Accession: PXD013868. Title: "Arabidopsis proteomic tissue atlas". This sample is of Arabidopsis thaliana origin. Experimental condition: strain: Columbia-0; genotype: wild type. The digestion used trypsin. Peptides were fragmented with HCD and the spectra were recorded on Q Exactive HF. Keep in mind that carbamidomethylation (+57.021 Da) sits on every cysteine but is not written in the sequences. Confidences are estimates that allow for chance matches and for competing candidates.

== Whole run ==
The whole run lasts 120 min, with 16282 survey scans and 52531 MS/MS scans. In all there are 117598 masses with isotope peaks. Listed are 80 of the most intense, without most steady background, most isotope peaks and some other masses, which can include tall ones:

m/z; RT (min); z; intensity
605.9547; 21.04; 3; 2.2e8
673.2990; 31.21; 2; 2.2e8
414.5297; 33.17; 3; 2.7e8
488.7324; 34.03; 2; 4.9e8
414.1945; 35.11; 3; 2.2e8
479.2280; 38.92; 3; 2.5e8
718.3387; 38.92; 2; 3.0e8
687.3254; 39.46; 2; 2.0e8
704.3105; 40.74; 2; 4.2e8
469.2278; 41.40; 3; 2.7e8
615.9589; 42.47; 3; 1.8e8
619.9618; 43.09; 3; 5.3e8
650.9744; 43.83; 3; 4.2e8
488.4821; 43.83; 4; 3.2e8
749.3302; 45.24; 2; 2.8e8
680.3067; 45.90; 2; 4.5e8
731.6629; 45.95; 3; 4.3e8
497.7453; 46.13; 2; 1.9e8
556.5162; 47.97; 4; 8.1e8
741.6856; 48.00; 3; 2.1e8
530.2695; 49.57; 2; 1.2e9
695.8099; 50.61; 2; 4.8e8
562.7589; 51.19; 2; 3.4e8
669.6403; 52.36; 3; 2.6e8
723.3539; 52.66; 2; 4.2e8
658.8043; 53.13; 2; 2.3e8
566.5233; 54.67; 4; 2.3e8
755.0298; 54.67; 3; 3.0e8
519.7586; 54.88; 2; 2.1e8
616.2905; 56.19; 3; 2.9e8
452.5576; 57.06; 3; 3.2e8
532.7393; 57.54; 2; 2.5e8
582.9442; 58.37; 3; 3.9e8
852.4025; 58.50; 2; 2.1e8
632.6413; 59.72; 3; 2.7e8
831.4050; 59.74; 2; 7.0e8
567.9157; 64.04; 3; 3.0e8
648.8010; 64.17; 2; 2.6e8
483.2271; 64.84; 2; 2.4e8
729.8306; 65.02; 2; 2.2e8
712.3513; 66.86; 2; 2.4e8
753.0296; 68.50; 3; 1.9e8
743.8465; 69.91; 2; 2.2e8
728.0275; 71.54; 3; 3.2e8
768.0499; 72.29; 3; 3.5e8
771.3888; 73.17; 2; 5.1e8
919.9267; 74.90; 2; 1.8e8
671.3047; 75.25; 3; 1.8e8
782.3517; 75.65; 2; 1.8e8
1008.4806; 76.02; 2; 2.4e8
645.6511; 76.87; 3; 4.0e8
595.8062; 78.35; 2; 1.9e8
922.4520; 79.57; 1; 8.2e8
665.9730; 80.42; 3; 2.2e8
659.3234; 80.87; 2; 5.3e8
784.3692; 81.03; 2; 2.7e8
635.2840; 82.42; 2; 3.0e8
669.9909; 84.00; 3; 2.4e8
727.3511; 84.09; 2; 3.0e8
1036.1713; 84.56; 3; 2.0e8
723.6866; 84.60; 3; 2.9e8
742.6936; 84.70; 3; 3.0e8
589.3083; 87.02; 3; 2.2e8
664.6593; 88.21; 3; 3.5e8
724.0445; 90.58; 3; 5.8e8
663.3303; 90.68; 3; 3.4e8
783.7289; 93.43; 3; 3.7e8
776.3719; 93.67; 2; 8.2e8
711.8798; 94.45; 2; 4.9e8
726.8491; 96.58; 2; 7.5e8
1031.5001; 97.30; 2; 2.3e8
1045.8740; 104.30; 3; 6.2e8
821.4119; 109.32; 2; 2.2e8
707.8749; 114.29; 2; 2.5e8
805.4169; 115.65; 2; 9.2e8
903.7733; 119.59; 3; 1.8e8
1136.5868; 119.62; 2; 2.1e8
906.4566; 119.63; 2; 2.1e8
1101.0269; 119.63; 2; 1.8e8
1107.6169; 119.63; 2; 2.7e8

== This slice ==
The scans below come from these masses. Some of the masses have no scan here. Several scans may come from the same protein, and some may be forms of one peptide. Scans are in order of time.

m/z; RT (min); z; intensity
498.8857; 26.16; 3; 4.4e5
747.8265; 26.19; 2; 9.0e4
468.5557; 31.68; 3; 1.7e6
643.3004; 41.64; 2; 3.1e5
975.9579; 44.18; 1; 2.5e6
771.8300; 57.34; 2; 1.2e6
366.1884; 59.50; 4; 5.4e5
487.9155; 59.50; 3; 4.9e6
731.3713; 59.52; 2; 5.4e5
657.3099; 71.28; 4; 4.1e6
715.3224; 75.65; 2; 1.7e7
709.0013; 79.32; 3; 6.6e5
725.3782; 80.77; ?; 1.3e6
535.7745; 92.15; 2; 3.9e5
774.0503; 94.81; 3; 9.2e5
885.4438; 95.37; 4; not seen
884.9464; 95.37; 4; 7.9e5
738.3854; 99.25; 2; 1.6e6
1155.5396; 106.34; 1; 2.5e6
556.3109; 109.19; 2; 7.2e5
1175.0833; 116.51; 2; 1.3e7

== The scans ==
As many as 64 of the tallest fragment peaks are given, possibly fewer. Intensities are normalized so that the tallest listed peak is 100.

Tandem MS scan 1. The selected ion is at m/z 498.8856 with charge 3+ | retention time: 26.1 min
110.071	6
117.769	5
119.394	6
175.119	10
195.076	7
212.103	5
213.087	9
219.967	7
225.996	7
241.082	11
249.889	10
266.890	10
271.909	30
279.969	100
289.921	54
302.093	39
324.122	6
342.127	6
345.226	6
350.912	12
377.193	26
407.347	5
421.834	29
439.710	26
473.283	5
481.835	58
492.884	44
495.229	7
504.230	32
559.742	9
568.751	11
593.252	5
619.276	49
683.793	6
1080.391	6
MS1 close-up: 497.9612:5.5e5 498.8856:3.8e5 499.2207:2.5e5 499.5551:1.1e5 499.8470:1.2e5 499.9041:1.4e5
Fragment assignments: y1 +R 175.12 | y2 +W[+15.9949] 377.19 | y6++ 439.71 | y7++ +E 504.23 | y8++ +E 568.75 | y9++ +T 619.28 | y10++ +E 683.79 | y7-H2O++ 495.23 | b2-NH3 241.08 | b3-NH3 342.13 | precursor-H2O+++ 492.88
Peptide call: QETEEERSEW[+15.9949]R (good)

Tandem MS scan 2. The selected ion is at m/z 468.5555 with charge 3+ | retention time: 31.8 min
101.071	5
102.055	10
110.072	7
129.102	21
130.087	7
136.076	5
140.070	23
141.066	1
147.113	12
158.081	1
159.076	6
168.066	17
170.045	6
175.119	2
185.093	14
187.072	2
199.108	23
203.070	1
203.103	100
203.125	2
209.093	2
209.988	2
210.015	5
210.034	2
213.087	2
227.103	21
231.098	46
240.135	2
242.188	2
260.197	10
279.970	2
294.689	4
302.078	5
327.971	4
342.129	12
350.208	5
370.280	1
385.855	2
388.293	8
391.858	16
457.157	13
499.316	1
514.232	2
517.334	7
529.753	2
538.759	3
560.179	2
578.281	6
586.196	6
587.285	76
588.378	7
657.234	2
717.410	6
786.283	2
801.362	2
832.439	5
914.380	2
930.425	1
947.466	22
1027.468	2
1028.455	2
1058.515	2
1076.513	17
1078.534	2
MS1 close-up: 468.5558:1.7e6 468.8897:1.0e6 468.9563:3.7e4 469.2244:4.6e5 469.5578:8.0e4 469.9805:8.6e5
Fragment assignments: y1 +K 147.11 | y2 +L 260.20 | y3 +K 388.29 | y4 +E 517.33 | y5 +A 588.38 | y5++ 294.69 | y6 +E 717.41 | y7 +D 832.44 | y8 +D 947.47 | y9 +E 1076.51 | y9++ 538.76 | y10++ +P 587.29 | y10+++ 391.86 | b2 +TE 231.10 | y1-H2O 129.10 | y1-NH3 130.09 | y2-H2O 242.19 | y3-H2O 370.28 | y6-H2O++ 350.21 | y9-H2O++ 529.75 | y10-H2O++ 578.28 | b2-H2O 213.09 | a2 203.10 | internal EP-CO 199.11 | internal EP-H2O 209.09 | internal EP 227.10 | internal PED 342.13 | internal PEDD 457.16 | internal PEDDE 586.20 | internal PEDDEA 657.23 | imm. E 102.06
Peptide call: TEPEDDEAEKLK (firm)

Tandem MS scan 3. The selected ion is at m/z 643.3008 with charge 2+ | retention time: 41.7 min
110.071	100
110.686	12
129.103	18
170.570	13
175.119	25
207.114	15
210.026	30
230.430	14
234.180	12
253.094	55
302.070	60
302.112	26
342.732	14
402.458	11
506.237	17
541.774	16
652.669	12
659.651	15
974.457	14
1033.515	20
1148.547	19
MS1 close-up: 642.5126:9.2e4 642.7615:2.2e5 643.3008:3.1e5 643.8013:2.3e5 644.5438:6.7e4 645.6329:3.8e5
Fragment assignments: y1 +R 175.12 | y8 1033.52 | y9 +D 1148.55 | b2 +HD 253.09 | imm. H 110.07
Peptide call: HDSLEQCLQR (good)

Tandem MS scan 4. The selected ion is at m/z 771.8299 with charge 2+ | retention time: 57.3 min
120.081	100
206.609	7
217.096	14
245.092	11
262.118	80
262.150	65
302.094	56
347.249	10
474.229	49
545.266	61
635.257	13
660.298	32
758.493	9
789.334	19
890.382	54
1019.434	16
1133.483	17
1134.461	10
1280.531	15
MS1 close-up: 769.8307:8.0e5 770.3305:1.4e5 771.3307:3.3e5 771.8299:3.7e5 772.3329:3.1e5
Fragment assignments: y2 +SR 262.15 | y4 +PD 474.23 | y5 +A 545.27 | y6 +D 660.30 | y7 +E 789.33 | y8 +T 890.38 | y9 +E 1019.43 | b2 +FN 262.12 | b2-NH3 245.09 | imm. F 120.08
Peptide call: FNFNETEDAPDSR isolated at M+1 (firm)

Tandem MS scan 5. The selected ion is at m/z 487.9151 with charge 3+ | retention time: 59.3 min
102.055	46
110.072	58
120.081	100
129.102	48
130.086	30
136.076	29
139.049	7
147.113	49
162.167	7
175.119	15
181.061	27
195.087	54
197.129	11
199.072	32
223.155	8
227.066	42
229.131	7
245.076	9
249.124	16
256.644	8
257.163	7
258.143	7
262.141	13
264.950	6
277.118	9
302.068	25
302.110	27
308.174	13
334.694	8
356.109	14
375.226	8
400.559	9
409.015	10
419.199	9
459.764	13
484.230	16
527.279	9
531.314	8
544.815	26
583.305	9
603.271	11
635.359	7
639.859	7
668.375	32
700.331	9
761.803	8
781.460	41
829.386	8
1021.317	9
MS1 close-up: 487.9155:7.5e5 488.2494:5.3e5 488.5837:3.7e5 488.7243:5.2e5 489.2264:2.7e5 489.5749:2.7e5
Fragment assignments: y1 +K 147.11 | y2 +D 262.14 | y3 +L 375.23 | y4++ +H 256.64 | y6 +GV 668.38 | y6++ 334.69 | y7 +I 781.46 | y8++ +H 459.76 | y10++ +LG 544.82 | b2 +ED 245.08 | y1-H2O 129.10 | y1-NH3 130.09 | b2-H2O 227.07 | b3-H2O 356.11 | a1 102.06 | internal GH 195.09 | internal LGH 308.17 | imm. H 110.07
Peptide call: EDELGHIGVHLDK (firm)

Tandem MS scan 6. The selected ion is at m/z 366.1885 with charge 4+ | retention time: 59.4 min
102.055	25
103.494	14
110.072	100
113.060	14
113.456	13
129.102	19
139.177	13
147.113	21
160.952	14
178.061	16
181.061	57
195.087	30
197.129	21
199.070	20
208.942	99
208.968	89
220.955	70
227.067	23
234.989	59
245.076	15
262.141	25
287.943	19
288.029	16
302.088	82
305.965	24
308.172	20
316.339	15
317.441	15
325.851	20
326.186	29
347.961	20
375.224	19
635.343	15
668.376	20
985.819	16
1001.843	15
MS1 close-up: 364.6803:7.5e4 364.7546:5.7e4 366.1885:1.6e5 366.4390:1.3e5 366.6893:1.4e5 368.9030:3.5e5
The same neutral mass as scan 5, in a different charge state and at about the same time. Recurring here: that scan's b2, y1, y2, y3 and y6.
Fragment assignments: y1 +K 147.11 | y2 +D 262.14 | y3 +L 375.22 | y6 +GVH 668.38 | y9+++ +GHI 325.85 | b2 +ED 245.08 | y1-H2O 129.10 | b2-H2O 227.07 | a1 102.06 | internal LGH 308.17 | imm. H 110.07
Peptide call: EDELGHIGVHLDK (firm)

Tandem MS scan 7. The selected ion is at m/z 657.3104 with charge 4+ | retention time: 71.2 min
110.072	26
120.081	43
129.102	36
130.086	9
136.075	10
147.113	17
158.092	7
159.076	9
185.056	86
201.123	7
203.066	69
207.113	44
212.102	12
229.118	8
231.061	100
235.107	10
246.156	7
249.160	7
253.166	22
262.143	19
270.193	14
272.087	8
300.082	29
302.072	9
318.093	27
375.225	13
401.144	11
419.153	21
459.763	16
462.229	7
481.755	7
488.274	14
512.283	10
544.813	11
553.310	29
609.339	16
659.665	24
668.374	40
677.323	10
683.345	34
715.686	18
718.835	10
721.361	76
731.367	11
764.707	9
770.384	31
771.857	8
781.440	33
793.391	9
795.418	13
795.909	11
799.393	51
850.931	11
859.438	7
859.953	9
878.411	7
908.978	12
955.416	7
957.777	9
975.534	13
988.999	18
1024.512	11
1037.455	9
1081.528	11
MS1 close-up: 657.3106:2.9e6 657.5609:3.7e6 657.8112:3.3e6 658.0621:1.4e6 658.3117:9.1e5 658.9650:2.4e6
Against scan 6, the neutral mass is about 1164.49 Da heavier. Shared peaks include scan 6's y1, y2, y3 and y6.
Fragment assignments: y1 +K 147.11 | y2 +D 262.14 | y3 +L 375.23 | y4 +H 512.28 | y6 +GV 668.37 | y8++ +HI 459.76 | y9 +G 975.53 | y9++ 488.27 | y10++ +L 544.81 | y11++ +E 609.34 | y13++ +ED 731.37 | y14++ +K 795.42 | y15++ +Q 859.44 | y16++ +V 908.98 | y17++ +C 989.00 | y17+++ 659.67 | y18++ +A 1024.51 | y18+++ 683.35 | y19++ +N 1081.53 | y19+++ 721.36 | y20+++ +F 770.38 | y21+++ +S 799.39 | b2 +DD 231.06 | b3 +S 318.09 | y1-H2O 129.10 | y1-NH3 130.09 | y15-NH3++ 850.93 | b3-H2O 300.08 | a2 203.07 | internal LD-CO 201.12 | internal SF-CO 207.11 | internal LD 229.12 | internal SF 235.11 | imm. H 110.07 | imm. F 120.08
Peptide call: DDSFNACVQKEDELGHIGVHLDK (firm)

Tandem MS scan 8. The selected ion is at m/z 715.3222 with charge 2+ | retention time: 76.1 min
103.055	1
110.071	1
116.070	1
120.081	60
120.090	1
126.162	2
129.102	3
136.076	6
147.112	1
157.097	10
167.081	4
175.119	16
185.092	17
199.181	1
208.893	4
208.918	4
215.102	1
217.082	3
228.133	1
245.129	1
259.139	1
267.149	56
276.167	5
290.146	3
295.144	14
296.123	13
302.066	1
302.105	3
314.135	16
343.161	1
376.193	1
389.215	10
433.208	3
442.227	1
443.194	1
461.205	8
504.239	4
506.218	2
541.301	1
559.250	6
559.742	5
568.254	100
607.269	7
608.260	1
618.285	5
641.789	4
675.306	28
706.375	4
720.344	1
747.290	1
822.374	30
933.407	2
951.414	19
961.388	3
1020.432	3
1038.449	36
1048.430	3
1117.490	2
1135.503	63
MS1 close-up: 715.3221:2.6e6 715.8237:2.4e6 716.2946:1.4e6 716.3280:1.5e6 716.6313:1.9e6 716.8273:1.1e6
Fragment assignments: y1 +R 175.12 | y2 +D 290.15 | y3 +V 389.22 | y4 +D 504.24 | y5 +N 618.29 | y6 +G 675.31 | y7 +F 822.37 | y8 +E 951.41 | y9 +S 1038.45 | y10 +P 1135.50 | y10++ 568.25 | y11++ +F 641.79 | b2 +FF 295.14 | y8-H2O 933.41 | y9-H2O 1020.43 | y10-H2O 1117.49 | y10-H2O++ 559.25 | y10-NH3++ 559.74 | a2 267.15 | internal PS-CO 157.10 | internal PS-H2O 167.08 | internal PS 185.09 | internal DV 215.10 | internal SE 217.08 | internal FP 245.13 | internal PSE-H2O 296.12 | internal PSE 314.14 | internal FPSE 461.21 | imm. F 120.08
Peptide call: FFPSEFGNDVDR (firm)

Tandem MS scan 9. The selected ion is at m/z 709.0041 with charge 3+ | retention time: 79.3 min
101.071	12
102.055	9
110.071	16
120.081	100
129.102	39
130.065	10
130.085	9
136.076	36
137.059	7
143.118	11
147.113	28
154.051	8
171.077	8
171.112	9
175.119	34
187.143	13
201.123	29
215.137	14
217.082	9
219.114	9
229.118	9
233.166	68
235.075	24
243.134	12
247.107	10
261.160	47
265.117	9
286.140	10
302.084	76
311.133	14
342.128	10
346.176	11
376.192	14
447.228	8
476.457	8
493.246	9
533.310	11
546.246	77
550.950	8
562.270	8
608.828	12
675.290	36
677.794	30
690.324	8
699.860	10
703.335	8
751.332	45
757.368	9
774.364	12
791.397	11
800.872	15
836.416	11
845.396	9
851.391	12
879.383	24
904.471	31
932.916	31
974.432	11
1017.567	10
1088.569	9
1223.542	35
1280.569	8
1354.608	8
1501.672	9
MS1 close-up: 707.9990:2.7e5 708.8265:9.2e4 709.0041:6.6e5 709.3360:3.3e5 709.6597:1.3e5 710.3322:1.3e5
Fragment assignments: y1 +R 175.12 | y4 +ETK 533.31 | y7 +SSE 836.42 | y11 1223.54 | y12 +M 1354.61 | y12++ 677.79 | y13 +F 1501.67 | y13++ 751.33 | y14++ +V 800.87 | y15++ +T 851.39 | y16++ +Y 932.92 | b2 +IF 261.16 | a2 233.17 | precursor-NH3+++ 703.34 | imm. E 102.06 | imm. F 120.08 | imm. Y 136.08
Peptide call: IFYTVFMGSENSSEETKR (firm)

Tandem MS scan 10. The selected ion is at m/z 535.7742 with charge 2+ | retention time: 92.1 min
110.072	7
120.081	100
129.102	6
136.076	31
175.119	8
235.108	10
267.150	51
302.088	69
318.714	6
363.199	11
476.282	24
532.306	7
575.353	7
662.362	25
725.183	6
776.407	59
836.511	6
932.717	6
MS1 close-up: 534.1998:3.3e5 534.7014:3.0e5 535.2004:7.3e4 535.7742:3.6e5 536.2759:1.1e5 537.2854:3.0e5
Fragment assignments: y1 +R 175.12 | y3 +ST 363.20 | y4 +L 476.28 | y5 +W 662.36 | y6 +N 776.41 | a2 267.15 | imm. F 120.08
Peptide call: FFNWLSTR (firm)

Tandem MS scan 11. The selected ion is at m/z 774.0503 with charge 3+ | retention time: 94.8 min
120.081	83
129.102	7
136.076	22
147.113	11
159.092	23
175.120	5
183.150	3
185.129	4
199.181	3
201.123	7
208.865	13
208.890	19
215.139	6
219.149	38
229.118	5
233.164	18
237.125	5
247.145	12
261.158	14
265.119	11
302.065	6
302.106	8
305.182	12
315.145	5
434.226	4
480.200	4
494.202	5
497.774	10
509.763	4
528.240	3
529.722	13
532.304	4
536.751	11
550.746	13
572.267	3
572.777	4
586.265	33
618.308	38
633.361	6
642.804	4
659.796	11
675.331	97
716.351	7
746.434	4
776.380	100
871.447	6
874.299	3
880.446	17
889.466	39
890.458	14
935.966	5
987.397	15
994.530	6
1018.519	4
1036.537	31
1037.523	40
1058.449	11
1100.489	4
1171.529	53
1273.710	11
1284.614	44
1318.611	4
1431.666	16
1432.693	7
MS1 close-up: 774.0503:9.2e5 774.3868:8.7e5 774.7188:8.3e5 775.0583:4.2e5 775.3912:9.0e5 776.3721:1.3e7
Fragment assignments: y1 +K 147.11 | y3 +SA 305.18 | y4 +E 434.23 | y6 +PS 618.31 | y7 +G 675.33 | y8 +T 776.38 | y9 +L 889.47 | y10 +F 1036.54 | b2 +LD 229.12 | b8 987.40 | b8++ 494.20 | b9 +L 1100.49 | b9++ 550.75 | b10 +A 1171.53 | b10++ 586.27 | b11 +L 1284.61 | b11++ 642.80 | b12 +F 1431.67 | b12++ 716.35 | y1-H2O 129.10 | y9-H2O 871.45 | y10-H2O 1018.52 | y10-H2O++ 509.76 | y19-H2O++ 1037.52 | a2 201.12 | internal LA 185.13 | internal LT 215.14 | internal LF-CO 233.16 | internal LF 261.16 | imm. F 120.08
Peptide call: LDEDDRNELALFLTGPSESAK (firm)

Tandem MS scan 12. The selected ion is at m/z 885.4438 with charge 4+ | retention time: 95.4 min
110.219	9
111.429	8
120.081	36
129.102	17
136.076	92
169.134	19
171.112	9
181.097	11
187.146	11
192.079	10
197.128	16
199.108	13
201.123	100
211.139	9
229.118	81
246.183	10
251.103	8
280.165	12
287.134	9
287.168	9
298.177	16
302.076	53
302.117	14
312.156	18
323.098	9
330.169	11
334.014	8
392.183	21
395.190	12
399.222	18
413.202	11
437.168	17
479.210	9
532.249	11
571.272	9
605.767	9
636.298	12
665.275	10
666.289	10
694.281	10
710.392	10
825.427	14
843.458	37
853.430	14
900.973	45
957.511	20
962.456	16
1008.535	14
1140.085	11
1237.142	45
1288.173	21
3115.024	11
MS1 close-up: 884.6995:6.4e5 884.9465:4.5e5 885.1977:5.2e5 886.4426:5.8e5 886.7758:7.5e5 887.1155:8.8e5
Fragment assignments: y2 +VK 246.18 | y16++ 843.46 | y17++ +D 900.97 | y18++ +I 957.51 | y23++ 1237.14 | b2 +DL 229.12 | b3 +Y 392.18 | b4 +S 479.21 | b6 +AD 665.28 | b9 +PTV 962.46 | y1-H2O 129.10 | b5-H2O 532.25 | a2 201.12 | internal PV-CO 169.13 | internal GI 171.11 | internal PT-H2O 181.10 | internal PV 197.13 | internal PT 199.11 | internal YS 251.10 | internal PTV-H2O 280.17 | internal PTV 298.18 | internal PVD 312.16 | internal PTVT 399.22 | internal DPTV 413.20 | internal YSAD 437.17 | imm. F 120.08 | imm. Y 136.08
Peptide call: DLYSADPTVTPVDFTIDSSVSDSSEHKGIIIVK isolated at M+3 (good)

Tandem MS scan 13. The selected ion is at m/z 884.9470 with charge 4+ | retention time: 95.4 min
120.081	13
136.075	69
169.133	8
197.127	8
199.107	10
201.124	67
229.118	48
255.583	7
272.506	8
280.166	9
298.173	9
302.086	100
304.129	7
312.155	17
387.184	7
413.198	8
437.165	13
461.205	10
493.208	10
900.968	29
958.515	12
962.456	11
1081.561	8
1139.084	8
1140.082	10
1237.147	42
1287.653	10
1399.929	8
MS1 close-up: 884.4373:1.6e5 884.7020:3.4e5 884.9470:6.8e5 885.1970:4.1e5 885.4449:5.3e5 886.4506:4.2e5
Fragment assignments: y17++ 900.97 | y20++ +FTI 1081.56 | y21++ +D 1139.08 | y23++ +PV 1237.15 | y24++ +T 1287.65 | b2 +DL 229.12 | b9 962.46 | b4-H2O 461.21 | a2 201.12 | internal PV-CO 169.13 | internal PV 197.13 | internal PT 199.11 | internal PTV-H2O 280.17 | internal PTV 298.17 | internal PVD 312.16 | internal YSAD 437.17 | imm. F 120.08 | imm. Y 136.08
Peptide call: DLYSADPTVTPVDFTIDSSVSDSSEHKGIIIVK isolated at M+1 (tentative)

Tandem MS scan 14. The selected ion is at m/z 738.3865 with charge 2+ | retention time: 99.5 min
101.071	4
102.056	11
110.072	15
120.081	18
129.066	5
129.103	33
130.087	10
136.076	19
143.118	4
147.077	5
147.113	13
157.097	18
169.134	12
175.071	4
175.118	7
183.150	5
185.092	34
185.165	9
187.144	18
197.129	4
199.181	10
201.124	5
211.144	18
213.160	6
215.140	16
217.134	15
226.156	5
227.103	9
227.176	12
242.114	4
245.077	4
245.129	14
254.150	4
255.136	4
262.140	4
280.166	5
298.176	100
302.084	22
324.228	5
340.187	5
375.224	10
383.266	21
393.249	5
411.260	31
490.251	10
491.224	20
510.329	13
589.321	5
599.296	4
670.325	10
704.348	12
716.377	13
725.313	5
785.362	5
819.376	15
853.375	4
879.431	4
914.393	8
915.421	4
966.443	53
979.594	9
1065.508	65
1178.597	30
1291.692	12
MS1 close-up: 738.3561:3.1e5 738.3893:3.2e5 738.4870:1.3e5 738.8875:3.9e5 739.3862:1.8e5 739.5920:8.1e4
Fragment assignments: y1 +K 147.11 | y2 +D 262.14 | y3 +I 375.22 | y4 +D 490.25 | y5 +V 589.32 | y6 +D 704.35 | y7 +D 819.38 | y8 +F 966.44 | y9 +V 1065.51 | y10 +I 1178.60 | b2 +SP 185.09 | b3 +I 298.18 | b4 +I 411.26 | b5 +V 510.33 | y1-H2O 129.10 | y1-NH3 130.09 | b3-H2O 280.17 | b4-H2O 393.25 | a2 157.10 | a4 383.27 | internal PI-CO 183.15 | internal IV-CO 185.17 | internal II-CO 199.18 | internal PI 211.14 | internal IV 213.16 | internal II 227.18 | internal PII 324.23 | imm. F 120.08
Peptide call: SPIIVFDDVDIDK (fair); else SPLIVFDDVDLDK (speculative)
I/L variants: identical fragment masses.

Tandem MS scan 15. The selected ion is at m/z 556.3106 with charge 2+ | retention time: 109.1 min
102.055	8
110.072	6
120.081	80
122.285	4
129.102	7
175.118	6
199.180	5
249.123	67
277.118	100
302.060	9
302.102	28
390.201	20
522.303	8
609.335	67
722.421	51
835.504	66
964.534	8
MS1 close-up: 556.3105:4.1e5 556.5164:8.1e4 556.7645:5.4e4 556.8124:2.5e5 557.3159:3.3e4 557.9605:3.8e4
Fragment assignments: y1 +R 175.12 | y4 +SIF 522.30 | y5 +S 609.34 | y6 +L 722.42 | y7 +L 835.50 | y8 +E 964.53 | b2 +FE 277.12 | b3 +L 390.20 | a2 249.12 | imm. E 102.06 | imm. F 120.08
Peptide call: FELLSSIFR (firm)

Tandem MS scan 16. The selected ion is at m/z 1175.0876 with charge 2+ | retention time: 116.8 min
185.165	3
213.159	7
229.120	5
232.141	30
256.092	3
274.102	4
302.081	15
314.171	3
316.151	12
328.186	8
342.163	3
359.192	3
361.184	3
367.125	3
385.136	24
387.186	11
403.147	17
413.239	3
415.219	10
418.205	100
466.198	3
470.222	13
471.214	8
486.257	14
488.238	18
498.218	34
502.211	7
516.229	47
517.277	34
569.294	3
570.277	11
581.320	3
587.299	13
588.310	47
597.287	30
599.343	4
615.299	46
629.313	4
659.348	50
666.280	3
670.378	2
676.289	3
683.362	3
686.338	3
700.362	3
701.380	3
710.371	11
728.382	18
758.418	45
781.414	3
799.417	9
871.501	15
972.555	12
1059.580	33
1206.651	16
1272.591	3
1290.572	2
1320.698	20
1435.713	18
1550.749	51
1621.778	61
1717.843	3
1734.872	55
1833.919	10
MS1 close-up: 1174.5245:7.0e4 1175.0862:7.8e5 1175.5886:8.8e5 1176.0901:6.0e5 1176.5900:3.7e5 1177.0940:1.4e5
Fragment assignments: y2 +GR 232.14 | y3 +E 361.18 | y4 +G 418.21 | y5 +V 517.28 | y6 +A 588.31 | y7 +A 659.35 | y8 +V 758.42 | y9 +I 871.50 | y10 +T 972.56 | y11 +S 1059.58 | y12 +F 1206.65 | y13 +N 1320.70 | y14 +D 1435.71 | y15 +D 1550.75 | y16 +A 1621.78 | y17 +L 1734.87 | y18 +V 1833.92 | b4 403.15 | b5 +L 516.23 | b6 +V 615.30 | b7 +L 728.38 | b8 +A 799.42 | b12 1290.57 | y17-NH3 1717.84 | b4-H2O 385.14 | b5-H2O 498.22 | b6-H2O 597.29 | b7-H2O 710.37 | b8-H2O 781.41 | b12-H2O 1272.59 | a5 488.24 | internal LV-CO 185.17 | internal LV 213.16 | internal DL 229.12 | internal ASD-H2O 256.09 | internal ASD 274.10 | internal SDL 316.15 | internal DLV 328.19 | internal ASDL 387.19 | internal SDLV 415.22
Peptide call: EASDLVLADDNFSTIVAAVGEGR (firm)

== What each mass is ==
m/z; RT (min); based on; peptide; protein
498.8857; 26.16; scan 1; QETEEERSEW[+15.9949]R; TPP2
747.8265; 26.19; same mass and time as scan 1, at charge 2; QETEEERSEW[+15.9949]R; TPP2
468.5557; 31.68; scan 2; TEPEDDEAEKLK; TPP2
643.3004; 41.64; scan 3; HDSLEQCLQR; NUP88
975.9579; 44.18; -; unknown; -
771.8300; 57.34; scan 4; FNFNETEDAPDSR isolated at M+1; NUP88
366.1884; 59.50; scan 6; EDELGHIGVHLDK; KCS3
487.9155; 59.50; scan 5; EDELGHIGVHLDK; KCS3
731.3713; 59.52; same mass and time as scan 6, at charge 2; EDELGHIGVHLDK; KCS3
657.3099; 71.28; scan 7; DDSFNACVQKEDELGHIGVHLDK; KCS3
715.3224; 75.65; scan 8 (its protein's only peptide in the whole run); FFPSEFGNDVDR; PCBER1 (rests on one peptide)
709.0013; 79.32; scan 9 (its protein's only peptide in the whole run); IFYTVFMGSENSSEETKR; At1g55090 (rests on one peptide)
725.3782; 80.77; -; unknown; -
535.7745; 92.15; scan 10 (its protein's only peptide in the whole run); FFNWLSTR; At1g58280 (rests on one peptide)
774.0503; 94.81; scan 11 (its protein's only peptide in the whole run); LDEDDRNELALFLTGPSESAK; hypothetical protein (A0A7G2DTF0) (rests on one peptide)
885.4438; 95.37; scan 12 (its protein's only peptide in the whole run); DLYSADPTVTPVDFTIDSSVSDSSEHKGIIIVK isolated at M+3; NRPB3 (rests on one peptide)
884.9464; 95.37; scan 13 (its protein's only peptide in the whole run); DLYSADPTVTPVDFTIDSSVSDSSEHKGIIIVK isolated at M+1 (uncertain); NRPB3, if the peptide is right (rests on one peptide)
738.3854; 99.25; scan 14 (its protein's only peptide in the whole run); SPIIVFDDVDIDK (I or L uncertain); ALDH10A9 (or a close relative) (rests on one peptide)
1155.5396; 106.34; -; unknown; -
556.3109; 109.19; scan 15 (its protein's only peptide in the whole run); FELLSSIFR; FAD dependent oxidoreductase domain-containing protein (A0A178UIA1) (rests on one peptide)
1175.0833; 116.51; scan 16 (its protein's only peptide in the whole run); EASDLVLADDNFSTIVAAVGEGR; ECA4 (rests on one peptide)

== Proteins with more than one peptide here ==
- Scans 1 and 2: 2 peptides of Tripeptidyl-peptidase 2 (TPP2, F4JVN6). These scans cover residues 1161-1171 and 1235-1246 of its 1380 residues.
- Scans 3 and 4: 2 peptides of Nuclear pore complex protein NUP88 (NUP88, Q9FFK6). These scans cover residues 3-15 and 688-697 of its 810 residues.
- Scans 5, 6 and 7: 2 peptides of 3-ketoacyl-CoA synthase 3 (KCS3, Q9LQP8). These scans cover residues 252-274 of its 478 residues.